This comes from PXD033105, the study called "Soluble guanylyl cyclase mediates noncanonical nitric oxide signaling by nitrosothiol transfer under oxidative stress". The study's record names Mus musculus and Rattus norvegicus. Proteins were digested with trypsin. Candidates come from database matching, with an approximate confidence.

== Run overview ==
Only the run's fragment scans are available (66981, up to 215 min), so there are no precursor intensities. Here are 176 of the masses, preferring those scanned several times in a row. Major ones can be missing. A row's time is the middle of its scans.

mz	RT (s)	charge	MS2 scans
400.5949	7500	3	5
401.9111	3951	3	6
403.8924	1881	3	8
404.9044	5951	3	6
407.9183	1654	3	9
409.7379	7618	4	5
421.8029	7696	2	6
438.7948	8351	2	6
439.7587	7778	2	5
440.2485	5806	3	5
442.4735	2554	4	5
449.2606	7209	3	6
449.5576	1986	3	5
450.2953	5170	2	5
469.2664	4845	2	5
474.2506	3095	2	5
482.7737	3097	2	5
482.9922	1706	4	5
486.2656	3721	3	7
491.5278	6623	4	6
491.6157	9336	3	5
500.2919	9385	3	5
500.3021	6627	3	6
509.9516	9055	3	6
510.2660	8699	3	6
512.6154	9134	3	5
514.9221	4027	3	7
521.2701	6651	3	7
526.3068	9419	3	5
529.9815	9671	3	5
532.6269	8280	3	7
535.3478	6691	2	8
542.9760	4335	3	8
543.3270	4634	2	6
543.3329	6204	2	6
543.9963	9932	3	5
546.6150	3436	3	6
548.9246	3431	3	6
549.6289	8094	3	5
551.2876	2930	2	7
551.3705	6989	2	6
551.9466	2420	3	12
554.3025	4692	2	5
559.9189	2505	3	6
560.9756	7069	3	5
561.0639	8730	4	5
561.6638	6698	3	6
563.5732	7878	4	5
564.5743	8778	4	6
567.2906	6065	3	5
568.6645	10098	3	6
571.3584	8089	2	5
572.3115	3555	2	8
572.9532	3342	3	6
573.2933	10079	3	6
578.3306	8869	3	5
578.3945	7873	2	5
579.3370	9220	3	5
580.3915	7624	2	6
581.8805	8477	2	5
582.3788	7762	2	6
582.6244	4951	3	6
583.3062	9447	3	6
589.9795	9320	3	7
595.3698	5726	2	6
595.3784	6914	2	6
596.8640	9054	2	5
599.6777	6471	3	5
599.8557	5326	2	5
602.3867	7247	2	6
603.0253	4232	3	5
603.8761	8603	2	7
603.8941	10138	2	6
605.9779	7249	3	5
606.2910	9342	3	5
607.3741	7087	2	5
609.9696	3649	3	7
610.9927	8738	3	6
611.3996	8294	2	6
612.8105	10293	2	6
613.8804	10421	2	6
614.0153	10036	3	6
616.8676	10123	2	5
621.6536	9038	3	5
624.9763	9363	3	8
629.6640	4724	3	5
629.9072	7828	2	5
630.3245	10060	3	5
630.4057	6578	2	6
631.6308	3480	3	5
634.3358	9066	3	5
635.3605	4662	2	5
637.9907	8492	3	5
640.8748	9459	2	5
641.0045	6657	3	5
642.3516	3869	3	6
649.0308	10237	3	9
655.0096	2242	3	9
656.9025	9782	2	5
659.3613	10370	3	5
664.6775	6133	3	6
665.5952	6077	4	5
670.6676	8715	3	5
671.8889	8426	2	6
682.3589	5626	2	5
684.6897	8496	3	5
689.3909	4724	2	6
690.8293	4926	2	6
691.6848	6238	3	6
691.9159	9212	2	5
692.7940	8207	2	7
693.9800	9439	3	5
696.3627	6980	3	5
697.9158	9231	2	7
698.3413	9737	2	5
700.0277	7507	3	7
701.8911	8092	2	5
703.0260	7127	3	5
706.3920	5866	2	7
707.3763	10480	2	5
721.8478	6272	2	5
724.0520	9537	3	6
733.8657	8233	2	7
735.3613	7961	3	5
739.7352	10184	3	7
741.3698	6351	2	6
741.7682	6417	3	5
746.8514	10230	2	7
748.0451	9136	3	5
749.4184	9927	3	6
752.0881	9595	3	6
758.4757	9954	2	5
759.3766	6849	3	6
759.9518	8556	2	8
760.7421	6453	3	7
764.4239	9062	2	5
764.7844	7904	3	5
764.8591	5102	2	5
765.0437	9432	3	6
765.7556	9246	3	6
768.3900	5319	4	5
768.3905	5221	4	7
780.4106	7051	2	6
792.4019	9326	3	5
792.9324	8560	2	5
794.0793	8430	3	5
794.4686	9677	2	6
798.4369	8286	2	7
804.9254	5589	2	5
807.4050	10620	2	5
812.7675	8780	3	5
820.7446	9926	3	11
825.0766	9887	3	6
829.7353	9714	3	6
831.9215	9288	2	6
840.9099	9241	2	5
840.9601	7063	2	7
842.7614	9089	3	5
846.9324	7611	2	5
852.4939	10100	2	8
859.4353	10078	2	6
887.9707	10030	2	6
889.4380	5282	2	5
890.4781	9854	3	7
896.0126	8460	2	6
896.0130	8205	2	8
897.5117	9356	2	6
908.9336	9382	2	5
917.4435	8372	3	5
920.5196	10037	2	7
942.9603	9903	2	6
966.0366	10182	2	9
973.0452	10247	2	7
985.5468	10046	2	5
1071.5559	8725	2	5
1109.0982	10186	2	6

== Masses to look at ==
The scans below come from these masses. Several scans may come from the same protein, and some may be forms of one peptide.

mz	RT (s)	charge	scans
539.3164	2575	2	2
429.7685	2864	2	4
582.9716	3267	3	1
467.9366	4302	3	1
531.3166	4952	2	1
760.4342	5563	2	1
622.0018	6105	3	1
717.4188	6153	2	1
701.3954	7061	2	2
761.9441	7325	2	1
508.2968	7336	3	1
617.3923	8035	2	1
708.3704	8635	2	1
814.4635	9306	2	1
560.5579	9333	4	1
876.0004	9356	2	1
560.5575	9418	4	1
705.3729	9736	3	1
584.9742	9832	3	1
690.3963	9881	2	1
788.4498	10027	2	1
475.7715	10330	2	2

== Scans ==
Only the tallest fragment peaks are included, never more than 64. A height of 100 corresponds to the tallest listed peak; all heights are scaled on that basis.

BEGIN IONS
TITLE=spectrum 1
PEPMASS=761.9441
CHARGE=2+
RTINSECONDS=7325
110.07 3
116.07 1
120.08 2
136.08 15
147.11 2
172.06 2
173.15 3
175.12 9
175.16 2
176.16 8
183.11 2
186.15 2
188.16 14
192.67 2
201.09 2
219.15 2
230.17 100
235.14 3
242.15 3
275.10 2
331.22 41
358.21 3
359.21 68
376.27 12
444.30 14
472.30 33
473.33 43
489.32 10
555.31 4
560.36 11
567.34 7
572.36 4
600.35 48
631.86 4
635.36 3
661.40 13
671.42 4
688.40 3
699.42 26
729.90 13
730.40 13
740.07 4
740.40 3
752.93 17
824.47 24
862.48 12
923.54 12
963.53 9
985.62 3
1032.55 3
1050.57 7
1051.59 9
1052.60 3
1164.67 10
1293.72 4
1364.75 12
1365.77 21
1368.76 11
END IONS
Peaks accounted for:
376.27 → y(1)
473.33 → y(2)
560.36 → y(3)
661.40 → y(4)
824.47 → y(5)
923.54 → y(6)
1051.59 → y(7)
1164.67 → y(8)
359.21 → b(1)
472.30 → b(2)
600.35 → b(3)
699.42 → b(4)
862.48 → b(5)
963.53 → b(6)
1050.57 → b(7)
1032.55 → b(7)-H2O
331.22 → a(1)
444.30 → a(2)
572.36 → a(3)
671.42 → a(4)
242.15 → int(LQ)
136.08 → Imm-Y
230.17 → tag ion
Peptide matches:
- [TMT6plex]-ELQVYTSPK[TMT6plex] (0.99)
Protein: Vascular cell adhesion protein 1 (Vcam1, P29534, Rattus norvegicus)

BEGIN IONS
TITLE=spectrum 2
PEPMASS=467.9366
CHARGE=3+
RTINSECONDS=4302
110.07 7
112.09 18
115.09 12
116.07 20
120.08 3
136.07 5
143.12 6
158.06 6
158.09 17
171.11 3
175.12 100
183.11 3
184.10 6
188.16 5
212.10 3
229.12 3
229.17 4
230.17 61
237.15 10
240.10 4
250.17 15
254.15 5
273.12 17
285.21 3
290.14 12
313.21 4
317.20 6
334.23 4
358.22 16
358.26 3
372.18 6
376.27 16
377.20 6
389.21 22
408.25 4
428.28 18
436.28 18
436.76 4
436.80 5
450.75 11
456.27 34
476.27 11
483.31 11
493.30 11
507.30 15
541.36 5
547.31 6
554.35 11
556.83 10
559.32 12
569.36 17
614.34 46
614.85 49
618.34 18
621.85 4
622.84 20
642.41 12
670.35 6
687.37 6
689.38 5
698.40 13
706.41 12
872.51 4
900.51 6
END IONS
Peaks accounted for:
175.12 → y(1)
290.14 → y(2)
389.21 → y(3)
559.32 → y(5)
687.37 → y(6)
317.20 → b(1)
237.15 → b(2)^2
358.22 → b(4)^2
900.51 → b(6)
450.75 → b(6)^2
507.30 → b(7)^2
556.83 → b(8)^2
614.34 → b(9)^2
158.09 → y(1)-NH3
273.12 → y(2)-NH3
372.18 → y(3)-NH3
670.35 → y(6)-NH3
456.27 → b(2)-NH3
569.36 → b(3)-NH3
698.40 → b(4)-NH3
872.51 → a(6)
143.12 → int(GI-CO)
171.11 → int(GI)
112.09 → Imm-R-NH3
230.17 → tag ion
614.85 → b(9)^2 13C
Peptide matches:
- [TMT6plex]-SRIEQGIVDR (0.99)
Protein: Volume-regulated anion channel subunit LRRC8A (Lrrc8a, Q4V8I7, Rattus norvegicus)

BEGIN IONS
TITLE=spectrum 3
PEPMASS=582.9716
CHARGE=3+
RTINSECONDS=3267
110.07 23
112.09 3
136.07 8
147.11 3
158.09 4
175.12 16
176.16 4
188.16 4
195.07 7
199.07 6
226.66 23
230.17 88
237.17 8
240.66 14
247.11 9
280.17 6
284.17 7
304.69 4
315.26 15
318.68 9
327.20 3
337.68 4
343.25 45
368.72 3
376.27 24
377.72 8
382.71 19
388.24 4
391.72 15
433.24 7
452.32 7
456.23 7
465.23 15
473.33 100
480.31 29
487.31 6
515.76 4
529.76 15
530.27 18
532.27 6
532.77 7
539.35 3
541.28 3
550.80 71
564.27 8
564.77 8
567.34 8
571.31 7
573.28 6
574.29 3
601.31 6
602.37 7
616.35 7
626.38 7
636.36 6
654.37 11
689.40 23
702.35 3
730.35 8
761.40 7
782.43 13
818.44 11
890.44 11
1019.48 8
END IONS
Peaks accounted for:
376.27 → y(1)
473.33 → y(2)
237.17 → y(2)^2
602.37 → y(3)
689.40 → y(4)
818.44 → y(5)
343.25 → b(1)
480.31 → b(2)
240.66 → b(2)^2
567.34 → b(3)
284.17 → b(3)^2
654.37 → b(4)
782.43 → b(5)
391.72 → b(5)^2
465.23 → b(6)^2
529.76 → b(7)^2
573.28 → b(8)^2
636.36 → b(4)-H2O
318.68 → b(4)-H2O^2
382.71 → b(5)-H2O^2
456.23 → b(6)-H2O^2
564.27 → b(8)-H2O^2
315.26 → a(1)
452.32 → a(2)
539.35 → a(3)
626.38 → a(4)
110.07 → Imm-H
230.17 → tag ion
564.77 → b(8)-H2O^2 13C
Peptide matches:
- [TMT6plex]-LHSSQM[Oxidation]ESEPK[TMT6plex] (0.99)
Protein: Vascular cell adhesion protein 1 (Vcam1, P29534, Rattus norvegicus)

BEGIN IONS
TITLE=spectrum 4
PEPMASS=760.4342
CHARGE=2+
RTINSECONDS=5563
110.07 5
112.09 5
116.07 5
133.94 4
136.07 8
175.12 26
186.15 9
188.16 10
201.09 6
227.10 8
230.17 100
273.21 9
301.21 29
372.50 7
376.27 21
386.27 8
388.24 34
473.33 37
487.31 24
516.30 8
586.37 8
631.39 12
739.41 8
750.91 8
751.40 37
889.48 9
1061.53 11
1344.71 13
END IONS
Peaks accounted for:
376.27 → y(1)
473.33 → y(2)
631.39 → y(4)
301.21 → b(1)
388.24 → b(2)
487.31 → b(3)
586.37 → b(4)
889.48 → b(7)
273.21 → a(1)
230.17 → tag ion
Peptide matches:
- [TMT6plex]-ASVVSTDGTPK[TMT6plex] (0.99)
Protein: Signal-induced proliferation-associated 1-like protein 1 (Sipa1l1, O35412, Rattus norvegicus)

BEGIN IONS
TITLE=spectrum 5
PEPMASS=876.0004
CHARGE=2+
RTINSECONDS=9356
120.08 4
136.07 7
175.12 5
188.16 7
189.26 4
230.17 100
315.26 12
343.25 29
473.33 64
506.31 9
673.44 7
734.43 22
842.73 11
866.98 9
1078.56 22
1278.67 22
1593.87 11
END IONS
Peaks accounted for:
473.33 → y(2)
673.44 → y(4)
343.25 → b(1)
506.31 → b(2)
734.43 → b(4)
1078.56 → b(7)
1278.67 → b(9)
315.26 → a(1)
136.07 → Imm-Y
230.17 → tag ion
Peptide matches:
- [TMT6plex]-LYIDQTDSIPK[TMT6plex] (0.99)
Protein: Vascular cell adhesion protein 1 (Vcam1, P29534, Rattus norvegicus)

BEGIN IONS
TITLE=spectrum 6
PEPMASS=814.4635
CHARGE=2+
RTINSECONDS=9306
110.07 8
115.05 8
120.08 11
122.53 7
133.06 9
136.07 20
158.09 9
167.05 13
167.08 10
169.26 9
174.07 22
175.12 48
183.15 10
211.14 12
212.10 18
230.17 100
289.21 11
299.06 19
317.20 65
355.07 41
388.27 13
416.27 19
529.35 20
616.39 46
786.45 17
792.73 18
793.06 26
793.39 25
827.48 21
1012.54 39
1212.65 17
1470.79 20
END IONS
Peaks accounted for:
175.12 → y(1)
1012.54 → y(9)
1212.65 → y(11)
317.20 → b(1)
416.27 → b(2)
529.35 → b(3)
616.39 → b(4)
827.48 → b(6)
158.09 → y(1)-NH3
289.21 → a(1)
388.27 → a(2)
183.15 → int(PL-CO)
211.14 → int(PL)
212.10 → int(PN)
230.17 → tag ion
Peptide matches:
- [TMT6plex]-SVLSPNPLELSSR (0.99)
Protein: Biotinidase (Btd, Q5FVF9, Rattus norvegicus)

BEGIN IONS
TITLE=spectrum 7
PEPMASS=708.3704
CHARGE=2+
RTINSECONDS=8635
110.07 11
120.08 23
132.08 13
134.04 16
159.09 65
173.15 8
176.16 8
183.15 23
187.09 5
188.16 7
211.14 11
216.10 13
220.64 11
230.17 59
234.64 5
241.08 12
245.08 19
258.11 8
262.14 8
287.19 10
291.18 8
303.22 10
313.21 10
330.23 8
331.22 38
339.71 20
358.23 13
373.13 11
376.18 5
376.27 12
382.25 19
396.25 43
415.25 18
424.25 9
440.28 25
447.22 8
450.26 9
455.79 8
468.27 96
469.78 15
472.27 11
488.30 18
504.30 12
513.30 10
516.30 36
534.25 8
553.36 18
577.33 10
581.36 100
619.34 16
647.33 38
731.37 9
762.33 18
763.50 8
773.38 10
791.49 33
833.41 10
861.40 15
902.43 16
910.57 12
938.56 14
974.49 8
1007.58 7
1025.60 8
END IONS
Peaks accounted for:
134.04 → y(1)
331.22 → b(1)
468.27 → b(2)
581.36 → b(3)
791.49 → b(5)
396.25 → b(5)^2
938.56 → b(6)
469.78 → b(6)^2
1025.60 → b(7)
513.30 → b(7)^2
577.33 → b(8)^2
245.08 → y(2)-H2O
373.13 → y(3)-H2O
450.26 → b(2)-H2O
1007.58 → b(7)-H2O
504.30 → b(7)-H2O^2
303.22 → a(1)
440.28 → a(2)
553.36 → a(3)
763.50 → a(5)
910.57 → a(6)
183.15 → int(LP-CO)
211.14 → int(LP)
216.10 → int(SQ)
258.11 → int(QE)
110.07 → Imm-H
120.08 → Imm-F
230.17 → tag ion
Peptide matches:
- [TMT6plex]-THLPIFSQED (0.99)
Protein: Ectonucleotide pyrophosphatase/phosphodiesterase family member 1 (Enpp1, Q924C3, Rattus norvegicus)

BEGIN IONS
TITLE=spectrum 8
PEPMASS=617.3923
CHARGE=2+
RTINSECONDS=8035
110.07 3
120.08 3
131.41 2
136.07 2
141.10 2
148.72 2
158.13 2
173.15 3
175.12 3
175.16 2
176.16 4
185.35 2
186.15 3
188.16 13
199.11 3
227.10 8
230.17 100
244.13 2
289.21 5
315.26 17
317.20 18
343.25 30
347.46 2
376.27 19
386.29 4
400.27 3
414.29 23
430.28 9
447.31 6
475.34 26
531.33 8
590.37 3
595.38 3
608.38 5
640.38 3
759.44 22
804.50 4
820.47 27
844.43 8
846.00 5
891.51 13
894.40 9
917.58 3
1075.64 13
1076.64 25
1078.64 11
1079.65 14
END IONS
Peaks accounted for:
376.27 → y(1)
475.34 → y(2)
590.37 → y(3)
804.50 → y(5)
917.58 → y(6)
317.20 → b(1)
430.28 → b(2)
531.33 → b(3)
759.44 → b(5)
289.21 → a(1)
608.38 → precursor-H2O^2
230.17 → tag ion
Peptide matches:
- [TMT6plex]-SLTLDVK[TMT6plex] (0.98)
Protein: Vascular cell adhesion protein 1 (Vcam1, P29534, Rattus norvegicus)

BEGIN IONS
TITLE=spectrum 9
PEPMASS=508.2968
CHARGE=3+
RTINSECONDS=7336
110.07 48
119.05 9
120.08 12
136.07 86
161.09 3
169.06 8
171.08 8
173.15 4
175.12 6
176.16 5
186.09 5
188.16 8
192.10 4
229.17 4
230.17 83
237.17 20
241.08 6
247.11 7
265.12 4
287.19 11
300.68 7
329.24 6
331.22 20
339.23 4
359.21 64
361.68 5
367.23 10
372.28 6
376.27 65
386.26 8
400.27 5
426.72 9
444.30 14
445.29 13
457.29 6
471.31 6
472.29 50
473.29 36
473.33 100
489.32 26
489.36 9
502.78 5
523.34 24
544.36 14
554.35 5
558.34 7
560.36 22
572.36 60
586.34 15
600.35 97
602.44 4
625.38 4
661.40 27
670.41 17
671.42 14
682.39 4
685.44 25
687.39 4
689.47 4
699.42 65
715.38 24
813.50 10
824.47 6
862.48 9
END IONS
Same neutral mass as scan 1, in a different charge state and at about the same time. Shared peaks include that scan's b(3), b(4), b(5), y(1), y(2), y(3), y(4) and y(5).
Peaks accounted for:
376.27 → y(1)
473.33 → y(2)
237.17 → y(2)^2
560.36 → y(3)
661.40 → y(4)
824.47 → y(5)
359.21 → b(1)
472.29 → b(2)
600.35 → b(3)
699.42 → b(4)
862.48 → b(5)
682.39 → b(4)-NH3
331.22 → a(1)
444.30 → a(2)
572.36 → a(3)
671.42 → a(4)
247.11 → int(YT-H2O)
265.12 → int(YT)
136.07 → Imm-Y
230.17 → tag ion
Peptide matches:
- [TMT6plex]-ELQVYTSPK[TMT6plex] (0.99)
Protein: Vascular cell adhesion protein 1 (Vcam1, P29534, Rattus norvegicus)

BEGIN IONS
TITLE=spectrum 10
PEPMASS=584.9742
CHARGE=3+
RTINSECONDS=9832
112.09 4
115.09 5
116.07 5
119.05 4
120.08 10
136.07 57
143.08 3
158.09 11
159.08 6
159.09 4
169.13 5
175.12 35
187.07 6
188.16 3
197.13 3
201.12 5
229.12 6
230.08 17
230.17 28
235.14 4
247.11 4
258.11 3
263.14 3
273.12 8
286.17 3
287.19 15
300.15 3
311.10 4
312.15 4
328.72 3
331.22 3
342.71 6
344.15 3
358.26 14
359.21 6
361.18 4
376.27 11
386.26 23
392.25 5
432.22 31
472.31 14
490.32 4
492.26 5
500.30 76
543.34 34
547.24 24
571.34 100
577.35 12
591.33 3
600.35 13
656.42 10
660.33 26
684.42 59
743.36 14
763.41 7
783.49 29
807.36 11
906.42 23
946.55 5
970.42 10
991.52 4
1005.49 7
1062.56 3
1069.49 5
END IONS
Peaks accounted for:
175.12 → y(1)
361.18 → y(3)
432.22 → y(4)
547.24 → y(5)
660.33 → y(6)
807.36 → y(7)
970.42 → y(8)
1069.49 → y(9)
287.19 → b(1)
386.26 → b(2)
500.30 → b(3)
571.34 → b(4)
684.42 → b(5)
783.49 → b(6)
946.55 → b(7)
158.09 → y(1)-NH3
273.12 → y(2)-NH3
344.15 → y(3)-NH3
743.36 → y(7)-CH4SO
906.42 → y(8)-CH4SO
1005.49 → y(9)-CH4SO
358.26 → a(2)
472.31 → a(3)
543.34 → a(4)
656.42 → a(5)
115.09 → int(AA-CO)
143.08 → int(AA)
159.08 → int(DA-CO)
187.07 → int(DA)
201.12 → int(ID-CO)
229.12 → int(ID)
235.14 → int(VY-CO)
258.11 → int(DAA)
263.14 → int(VY)
300.15 → int(IDA)
311.10 → int(YM[Oxidation])
112.09 → Imm-R-NH3
136.07 → Imm-Y
230.17 → tag ion
Peptide matches:
- [TMT6plex]-GVNAIVYM[Oxidation]IDAADR (0.99)
Protein: ADP-ribosylation factor-like protein 8B (Arl8b, Q66HA6, Rattus norvegicus)
Probably mixed in: [TMT6plex]-ELQYIDAISNK[TMT6plex] (3+), giving y(1) 376.27, y(2) 490.32, y(3) 577.35, b(3) 600.35, b(4) 763.41, b(6) 991.52, b(7) 1062.56

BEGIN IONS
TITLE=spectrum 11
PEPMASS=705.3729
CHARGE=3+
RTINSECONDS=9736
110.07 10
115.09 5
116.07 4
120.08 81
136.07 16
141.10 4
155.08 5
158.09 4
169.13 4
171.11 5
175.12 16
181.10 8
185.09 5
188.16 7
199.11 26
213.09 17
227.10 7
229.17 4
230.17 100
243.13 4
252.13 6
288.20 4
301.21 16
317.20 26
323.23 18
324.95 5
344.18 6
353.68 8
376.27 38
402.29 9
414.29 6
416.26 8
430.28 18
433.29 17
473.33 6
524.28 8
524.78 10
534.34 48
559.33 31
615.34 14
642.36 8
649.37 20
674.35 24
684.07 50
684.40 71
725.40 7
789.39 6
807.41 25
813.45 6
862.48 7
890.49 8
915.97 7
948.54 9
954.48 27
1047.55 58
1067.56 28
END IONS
Peaks accounted for:
376.27 → y(1)
433.29 → y(2)
534.34 → y(3)
649.37 → y(4)
1047.55 → y(8)
524.28 → y(8)^2
317.20 → b(1)
430.28 → b(2)
559.33 → b(3)
807.41 → b(5)
954.48 → b(6)
1067.56 → b(7)
416.26 → y(2)-NH3
642.36 → b(4)-CH4SO
789.39 → b(5)-H2O
402.29 → a(2)
171.11 → int(PT-CO)
181.10 → int(PT-H2O)
199.11 → int(PT)
243.13 → int(LE)
120.08 → Imm-F
230.17 → tag ion
524.78 → y(8)^2 13C
Peptide matches:
- [TMT6plex]-SLEM[Oxidation]TFIPTAEDTGK[TMT6plex] (0.99)
Protein: Vascular cell adhesion protein 1 (Vcam1, P29534, Rattus norvegicus)

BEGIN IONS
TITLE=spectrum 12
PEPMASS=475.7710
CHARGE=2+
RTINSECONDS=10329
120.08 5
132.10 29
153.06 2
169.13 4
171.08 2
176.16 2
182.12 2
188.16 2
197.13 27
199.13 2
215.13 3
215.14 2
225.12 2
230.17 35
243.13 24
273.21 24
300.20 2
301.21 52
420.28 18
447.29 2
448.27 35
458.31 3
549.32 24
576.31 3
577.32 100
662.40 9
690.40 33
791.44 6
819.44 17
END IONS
Peaks accounted for: nothing assigned
Peptide matches: unidentified

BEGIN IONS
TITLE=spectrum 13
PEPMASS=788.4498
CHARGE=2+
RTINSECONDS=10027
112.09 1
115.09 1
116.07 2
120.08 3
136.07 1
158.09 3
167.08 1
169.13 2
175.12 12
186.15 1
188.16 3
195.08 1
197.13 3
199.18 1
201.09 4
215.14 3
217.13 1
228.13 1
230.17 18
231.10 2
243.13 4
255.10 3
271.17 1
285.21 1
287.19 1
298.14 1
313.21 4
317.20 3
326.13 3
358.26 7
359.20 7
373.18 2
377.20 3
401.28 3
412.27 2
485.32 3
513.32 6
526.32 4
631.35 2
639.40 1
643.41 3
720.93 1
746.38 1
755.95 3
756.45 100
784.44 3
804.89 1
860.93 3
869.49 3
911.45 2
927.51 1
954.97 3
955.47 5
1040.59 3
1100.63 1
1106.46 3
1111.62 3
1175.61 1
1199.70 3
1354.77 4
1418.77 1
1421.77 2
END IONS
Peaks accounted for:
175.12 → y(1)
401.28 → y(3)
643.41 → y(5)
1100.63 → y(9)
1199.70 → y(10)
377.20 → b(1)
1175.61 → b(8)
158.09 → y(1)-NH3
271.17 → y(2)-NH3
313.21 → y(5)-H2O^2
412.27 → b(2)-CH4SO
526.32 → b(3)-CH4SO
639.40 → b(4)-CH4SO
869.49 → b(6)-CH4SO
1111.62 → b(8)-CH4SO
756.45 → precursor-CH4SO^2
112.09 → Imm-R-NH3
230.17 → tag ion
Peptide matches:
- [TMT6plex]-M[Oxidation]VNLTELELIR (0.90)
Protein: Volume-regulated anion channel subunit LRRC8A (Lrrc8a, Q4V8I7, Rattus norvegicus)

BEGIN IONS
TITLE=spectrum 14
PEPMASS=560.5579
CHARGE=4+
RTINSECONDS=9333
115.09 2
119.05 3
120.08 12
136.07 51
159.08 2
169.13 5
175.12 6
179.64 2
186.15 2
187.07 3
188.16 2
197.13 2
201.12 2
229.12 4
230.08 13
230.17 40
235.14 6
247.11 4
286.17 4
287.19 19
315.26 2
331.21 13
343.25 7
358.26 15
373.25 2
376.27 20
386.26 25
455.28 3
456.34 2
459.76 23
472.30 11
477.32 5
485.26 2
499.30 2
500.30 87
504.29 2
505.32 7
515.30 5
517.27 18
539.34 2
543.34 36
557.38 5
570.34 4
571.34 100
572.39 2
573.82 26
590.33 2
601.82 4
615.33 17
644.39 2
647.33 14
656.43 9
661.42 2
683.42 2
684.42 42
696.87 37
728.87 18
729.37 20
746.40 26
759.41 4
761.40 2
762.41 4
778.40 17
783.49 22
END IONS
Compared with scan 10, this peptide measures about 486.30 Da heavier. Shared peaks include that scan's b(1), b(2), b(3), b(4), b(5) and b(6). Shifted by that mass: scan 10's y(1) to 661.42 (y(3) here).
Peaks accounted for:
376.27 → y(1)
505.32 → y(2)
661.42 → y(3)
331.21 → y(3)^2
459.76 → y(6)^2
517.27 → y(7)^2
573.82 → y(8)^2
647.33 → y(9)^2
728.87 → y(10)^2
778.40 → y(11)^2
287.19 → b(1)
386.26 → b(2)
500.30 → b(3)
571.34 → b(4)
684.42 → b(5)
783.49 → b(6)
644.39 → y(3)-NH3
759.41 → y(4)-NH3
615.33 → y(9)-CH4SO^2
696.87 → y(10)-CH4SO^2
746.40 → y(11)-CH4SO^2
358.26 → a(2)
472.30 → a(3)
543.34 → a(4)
656.43 → a(5)
159.08 → int(DA-CO)
187.07 → int(DA)
201.12 → int(ID-CO)
229.12 → int(ID)
136.07 → Imm-Y
230.17 → tag ion
729.37 → y(10)^2 13C
Peptide matches:
- [TMT6plex]-GVNAIVYM[Oxidation]IDAADREK[TMT6plex] (0.99)
Protein: ADP-ribosylation factor-like protein 8B (Arl8b, Q66HA6, Rattus norvegicus)

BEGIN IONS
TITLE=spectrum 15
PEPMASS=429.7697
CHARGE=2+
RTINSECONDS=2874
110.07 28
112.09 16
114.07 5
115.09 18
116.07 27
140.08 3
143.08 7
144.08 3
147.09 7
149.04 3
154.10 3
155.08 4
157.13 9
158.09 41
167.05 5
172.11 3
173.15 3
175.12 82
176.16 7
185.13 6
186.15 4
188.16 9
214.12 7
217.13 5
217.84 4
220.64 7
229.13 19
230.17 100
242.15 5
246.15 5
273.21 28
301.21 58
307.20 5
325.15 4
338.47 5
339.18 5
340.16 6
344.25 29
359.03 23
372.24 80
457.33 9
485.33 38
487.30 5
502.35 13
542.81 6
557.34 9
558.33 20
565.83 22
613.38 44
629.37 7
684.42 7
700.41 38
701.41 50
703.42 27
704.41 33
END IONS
Peaks accounted for: nothing assigned
Peptide matches: none found

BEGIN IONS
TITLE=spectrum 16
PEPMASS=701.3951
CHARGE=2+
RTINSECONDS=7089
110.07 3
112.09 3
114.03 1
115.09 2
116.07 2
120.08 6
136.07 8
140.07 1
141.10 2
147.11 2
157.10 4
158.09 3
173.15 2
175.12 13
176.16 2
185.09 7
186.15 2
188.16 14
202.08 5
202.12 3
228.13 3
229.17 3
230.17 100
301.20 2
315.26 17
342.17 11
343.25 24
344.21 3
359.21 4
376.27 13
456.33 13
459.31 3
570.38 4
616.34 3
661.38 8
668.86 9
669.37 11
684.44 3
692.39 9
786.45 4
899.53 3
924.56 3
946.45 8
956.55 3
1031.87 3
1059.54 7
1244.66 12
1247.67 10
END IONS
Peaks accounted for:
175.12 → y(1)
616.34 → y(6)
946.45 → y(9)
1059.54 → y(10)
343.25 → b(1)
456.33 → b(2)
570.38 → b(3)
786.45 → b(5)
899.53 → b(6)
956.55 → b(7)
158.09 → y(1)-NH3
342.17 → y(3)-NH3
315.26 → a(1)
692.39 → precursor-H2O^2
112.09 → Imm-R-NH3
230.17 → tag ion
Peptide matches:
- [TMT6plex]-LINSELGSPSR (0.99)
Protein: Heparan-alpha-glucosaminide N-acetyltransferase (Hgsnat, Q3UDW8, Mus musculus)

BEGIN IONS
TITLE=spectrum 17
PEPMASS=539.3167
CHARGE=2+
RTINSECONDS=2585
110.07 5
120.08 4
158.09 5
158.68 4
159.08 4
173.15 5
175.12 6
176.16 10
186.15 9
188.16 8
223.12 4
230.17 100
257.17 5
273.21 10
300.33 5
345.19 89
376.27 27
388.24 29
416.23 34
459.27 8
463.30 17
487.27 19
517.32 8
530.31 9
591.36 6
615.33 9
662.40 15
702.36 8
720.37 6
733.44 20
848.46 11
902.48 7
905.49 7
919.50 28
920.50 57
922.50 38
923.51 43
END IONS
Peaks accounted for:
376.27 → y(1)
463.30 → y(2)
591.36 → y(4)
662.40 → y(5)
416.23 → b(2)
487.27 → b(3)
615.33 → b(5)
702.36 → b(6)
273.21 → a(1)
388.24 → a(2)
459.27 → a(3)
530.31 → precursor-H2O^2
230.17 → tag ion
Peptide matches:
- [TMT6plex]-ADAGASK[TMT6plex] (0.55)
- [TMT6plex]-DAAGASK[TMT6plex] (0.35)
Protein: BCL6 co-repressor (Bcor, A0ABK0LBN1, Rattus norvegicus), if the peptide is right

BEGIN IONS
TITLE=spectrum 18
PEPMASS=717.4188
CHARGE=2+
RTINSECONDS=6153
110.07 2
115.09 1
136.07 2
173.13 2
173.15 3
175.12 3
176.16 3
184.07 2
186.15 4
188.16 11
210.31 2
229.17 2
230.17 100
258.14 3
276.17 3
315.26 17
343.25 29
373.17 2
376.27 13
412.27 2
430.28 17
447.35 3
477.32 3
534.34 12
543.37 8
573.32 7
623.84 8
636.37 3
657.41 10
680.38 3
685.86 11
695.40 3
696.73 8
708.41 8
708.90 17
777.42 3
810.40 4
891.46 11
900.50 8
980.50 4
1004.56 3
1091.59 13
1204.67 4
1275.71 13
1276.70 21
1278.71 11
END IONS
Peaks accounted for:
376.27 → y(1)
477.32 → y(2)
534.34 → y(3)
777.42 → y(5)
891.46 → y(6)
1004.56 → y(7)
1091.59 → y(8)
343.25 → b(1)
430.28 → b(2)
543.37 → b(3)
657.41 → b(4)
900.50 → b(6)
412.27 → b(2)-H2O
315.26 → a(1)
708.41 → precursor-H2O^2
708.90 → precursor-NH3^2
230.17 → tag ion
Peptide matches:
- [TMT6plex]-LSINNEGTK[TMT6plex] (0.99)
Protein: Volume-regulated anion channel subunit LRRC8A (Lrrc8a, Q4V8I7, Rattus norvegicus)

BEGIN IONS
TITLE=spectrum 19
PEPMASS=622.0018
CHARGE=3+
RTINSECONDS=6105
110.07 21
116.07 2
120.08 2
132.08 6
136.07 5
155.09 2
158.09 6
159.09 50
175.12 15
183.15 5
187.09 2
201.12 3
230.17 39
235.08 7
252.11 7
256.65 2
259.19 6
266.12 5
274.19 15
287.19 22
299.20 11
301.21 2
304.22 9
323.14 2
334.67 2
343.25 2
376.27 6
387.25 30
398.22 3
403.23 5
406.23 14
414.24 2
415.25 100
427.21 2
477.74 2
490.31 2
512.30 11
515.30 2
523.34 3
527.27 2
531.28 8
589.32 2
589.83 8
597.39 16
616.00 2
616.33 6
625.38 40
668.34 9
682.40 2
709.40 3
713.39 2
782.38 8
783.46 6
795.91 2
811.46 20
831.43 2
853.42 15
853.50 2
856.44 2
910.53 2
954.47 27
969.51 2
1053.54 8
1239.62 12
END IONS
Peaks accounted for:
175.12 → y(1)
274.19 → y(2)
403.23 → y(3)
531.28 → y(4)
668.34 → y(5)
334.67 → y(5)^2
782.38 → y(6)
853.42 → y(7)
427.21 → y(7)^2
954.47 → y(8)
477.74 → y(8)^2
1053.54 → y(9)
527.27 → y(9)^2
1239.62 → y(10)
287.19 → b(1)
415.25 → b(2)
512.30 → b(3)
625.38 → b(4)
811.46 → b(5)
910.53 → b(6)
795.91 → b(12)^2
158.09 → y(1)-NH3
398.22 → b(2)-NH3
259.19 → a(1)
387.25 → a(2)
597.39 → a(4)
783.46 → a(5)
616.00 → precursor-H2O^3
616.33 → precursor-NH3^3
201.12 → int(VT)
252.11 → int(NH)
266.12 → int(HQ)
323.14 → int(ANH)
110.07 → Imm-H
159.09 → Imm-W
230.17 → tag ion
Peptide matches:
- [TMT6plex]-GQPIWVTANHQEVR (0.99)
Protein: Ectonucleotide pyrophosphatase/phosphodiesterase family member 1 (Enpp1, Q924C3, Rattus norvegicus)

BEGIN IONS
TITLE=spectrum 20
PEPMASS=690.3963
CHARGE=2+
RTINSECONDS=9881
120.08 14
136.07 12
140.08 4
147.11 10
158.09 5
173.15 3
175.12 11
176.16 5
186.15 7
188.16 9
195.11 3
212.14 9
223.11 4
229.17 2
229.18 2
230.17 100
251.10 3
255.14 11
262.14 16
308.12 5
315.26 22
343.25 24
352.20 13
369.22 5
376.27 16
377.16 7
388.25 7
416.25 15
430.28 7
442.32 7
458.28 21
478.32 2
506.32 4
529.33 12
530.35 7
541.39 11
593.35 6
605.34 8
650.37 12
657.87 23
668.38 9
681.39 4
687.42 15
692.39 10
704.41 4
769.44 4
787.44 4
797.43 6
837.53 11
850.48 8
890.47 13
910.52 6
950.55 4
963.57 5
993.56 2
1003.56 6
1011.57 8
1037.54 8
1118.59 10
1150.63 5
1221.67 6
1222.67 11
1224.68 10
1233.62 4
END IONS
Peaks accounted for:
175.12 → y(1)
369.22 → y(3)
787.44 → y(7)
1037.54 → y(9)
343.25 → b(1)
430.28 → b(2)
593.35 → b(3)
650.37 → b(4)
797.43 → b(5)
910.52 → b(6)
1011.57 → b(7)
158.09 → y(1)-NH3
255.14 → y(2)-NH3
352.20 → y(3)-NH3
769.44 → y(7)-H2O
993.56 → b(7)-H2O
315.26 → a(1)
681.39 → precursor-H2O^2
308.12 → int(SYG)
120.08 → Imm-F
136.07 → Imm-Y
230.17 → tag ion
Peptide matches:
- [TMT6plex]-LSYGFLTPPR (0.99)
Protein: Ectonucleotide pyrophosphatase/phosphodiesterase family member 1 (Enpp1, Q924C3, Rattus norvegicus)

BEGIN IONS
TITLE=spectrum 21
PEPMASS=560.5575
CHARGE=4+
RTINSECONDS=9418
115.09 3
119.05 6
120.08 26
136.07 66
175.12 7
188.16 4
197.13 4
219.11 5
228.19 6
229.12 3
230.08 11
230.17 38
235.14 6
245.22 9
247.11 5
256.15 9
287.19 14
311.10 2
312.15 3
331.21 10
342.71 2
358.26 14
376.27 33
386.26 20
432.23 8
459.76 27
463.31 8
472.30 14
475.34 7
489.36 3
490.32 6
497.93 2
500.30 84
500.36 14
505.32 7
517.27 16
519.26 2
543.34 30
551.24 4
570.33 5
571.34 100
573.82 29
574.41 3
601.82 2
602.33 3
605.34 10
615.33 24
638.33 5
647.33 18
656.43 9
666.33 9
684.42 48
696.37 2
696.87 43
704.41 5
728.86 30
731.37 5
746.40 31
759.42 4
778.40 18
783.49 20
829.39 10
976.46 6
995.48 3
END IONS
The same precursor as scan 14. The peaks in common include that scan's y(2), y(3)^2, y(6)^2, y(7)^2, y(8)^2, y(9)^2, y(10)^2 and y(11)^2.
Peaks accounted for:
376.27 → y(1)
505.32 → y(2)
331.21 → y(3)^2
459.76 → y(6)^2
517.27 → y(7)^2
573.82 → y(8)^2
647.33 → y(9)^2
728.86 → y(10)^2
778.40 → y(11)^2
287.19 → b(1)
386.26 → b(2)
500.30 → b(3)
571.34 → b(4)
684.42 → b(5)
783.49 → b(6)
759.42 → y(4)-NH3
615.33 → y(9)-CH4SO^2
638.33 → y(9)-H2O^2
696.87 → y(10)-CH4SO^2
746.40 → y(11)-CH4SO^2
358.26 → a(2)
472.30 → a(3)
543.34 → a(4)
656.43 → a(5)
229.12 → int(ID)
311.10 → int(YM[Oxidation])
136.07 → Imm-Y
230.17 → tag ion
Peptide matches:
- [TMT6plex]-GVNAIVYM[Oxidation]IDAADREK[TMT6plex] (0.99)
Protein: ADP-ribosylation factor-like protein 8B (Arl8b, Q66HA6, Rattus norvegicus)

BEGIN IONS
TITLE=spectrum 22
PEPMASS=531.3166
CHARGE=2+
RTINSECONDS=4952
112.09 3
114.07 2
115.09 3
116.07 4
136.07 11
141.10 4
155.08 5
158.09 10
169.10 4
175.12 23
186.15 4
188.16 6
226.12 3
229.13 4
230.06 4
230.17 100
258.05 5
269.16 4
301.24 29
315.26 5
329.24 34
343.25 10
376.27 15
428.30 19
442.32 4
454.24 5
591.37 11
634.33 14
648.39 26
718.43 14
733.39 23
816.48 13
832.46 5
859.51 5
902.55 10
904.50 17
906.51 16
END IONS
Peaks accounted for:
175.12 → y(1)
634.33 → y(6)
733.39 → y(7)
329.24 → b(1)
428.30 → b(2)
591.37 → b(3)
648.39 → b(4)
816.48 → b(6)
158.09 → y(1)-NH3
229.13 → y(2)-NH3
454.24 → y(5)-NH3
301.24 → a(1)
141.10 → int(PA-CO)
155.08 → int(GP)
169.10 → int(PA)
226.12 → int(GPA)
112.09 → Imm-R-NH3
136.07 → Imm-Y
230.17 → tag ion
Peptide matches:
- [TMT6plex]-VVYGPAAR (0.99)
Protein: Ectonucleotide pyrophosphatase/phosphodiesterase family member 1 (Enpp1, Q924C3, Rattus norvegicus)

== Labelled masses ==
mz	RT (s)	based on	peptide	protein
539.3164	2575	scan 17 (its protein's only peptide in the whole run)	[TMT6plex]-ADAGASK[TMT6plex] (uncertain)	Bcor, if the peptide is right (rests on one peptide)
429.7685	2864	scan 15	unassigned	-
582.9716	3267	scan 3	[TMT6plex]-LHSSQM[Oxidation]ESEPK[TMT6plex]	Vcam1
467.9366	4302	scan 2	[TMT6plex]-SRIEQGIVDR	Lrrc8a
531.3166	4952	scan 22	[TMT6plex]-VVYGPAAR	Enpp1
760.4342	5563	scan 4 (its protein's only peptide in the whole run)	[TMT6plex]-ASVVSTDGTPK[TMT6plex]	Sipa1l1 (rests on one peptide)
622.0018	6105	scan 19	[TMT6plex]-GQPIWVTANHQEVR	Enpp1
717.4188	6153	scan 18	[TMT6plex]-LSINNEGTK[TMT6plex]	Lrrc8a
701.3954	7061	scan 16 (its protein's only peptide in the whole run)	[TMT6plex]-LINSELGSPSR	Hgsnat (rests on one peptide)
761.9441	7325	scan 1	[TMT6plex]-ELQVYTSPK[TMT6plex]	Vcam1
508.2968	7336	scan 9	[TMT6plex]-ELQVYTSPK[TMT6plex]	Vcam1
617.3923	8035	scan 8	[TMT6plex]-SLTLDVK[TMT6plex]	Vcam1
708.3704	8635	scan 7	[TMT6plex]-THLPIFSQED	Enpp1
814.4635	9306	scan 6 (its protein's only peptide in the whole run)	[TMT6plex]-SVLSPNPLELSSR	Btd (rests on one peptide)
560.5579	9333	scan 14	[TMT6plex]-GVNAIVYM[Oxidation]IDAADREK[TMT6plex]	Arl8b
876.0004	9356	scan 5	[TMT6plex]-LYIDQTDSIPK[TMT6plex]	Vcam1
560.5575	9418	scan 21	[TMT6plex]-GVNAIVYM[Oxidation]IDAADREK[TMT6plex]	Arl8b
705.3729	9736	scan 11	[TMT6plex]-SLEM[Oxidation]TFIPTAEDTGK[TMT6plex]	Vcam1
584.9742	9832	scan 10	[TMT6plex]-GVNAIVYM[Oxidation]IDAADR	Arl8b
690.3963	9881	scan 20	[TMT6plex]-LSYGFLTPPR	Enpp1
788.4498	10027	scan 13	[TMT6plex]-M[Oxidation]VNLTELELIR	Lrrc8a
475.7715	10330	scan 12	unassigned	-

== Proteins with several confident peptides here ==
- Scans 1, 3, 5, 8, 9 and 11: 5 peptides of Vascular cell adhesion protein 1 (Vcam1, P29534, Rattus norvegicus). These scans cover residues 199-209, 216-224, 465-479, 487-497 and 680-686 of its 739 residues.
- Scans 2, 13 and 18: 3 peptides of Volume-regulated anion channel subunit LRRC8A (Lrrc8a, Q4V8I7, Rattus norvegicus). These scans cover residues 217-226, 572-580 and 590-600 of its 810 residues.
- Scans 7, 19, 20 and 22: 4 peptides of Ectonucleotide pyrophosphatase/phosphodiesterase family member 1 (Enpp1, Q924C3, Rattus norvegicus). These scans cover residues 285-298, 431-438, 716-725 and 897-906 of its 906 residues.
- Scans 10, 14 and 21: 2 peptides of ADP-ribosylation factor-like protein 8B (Arl8b, Q66HA6, Rattus norvegicus). These scans cover residues 88-103 of its 186 residues.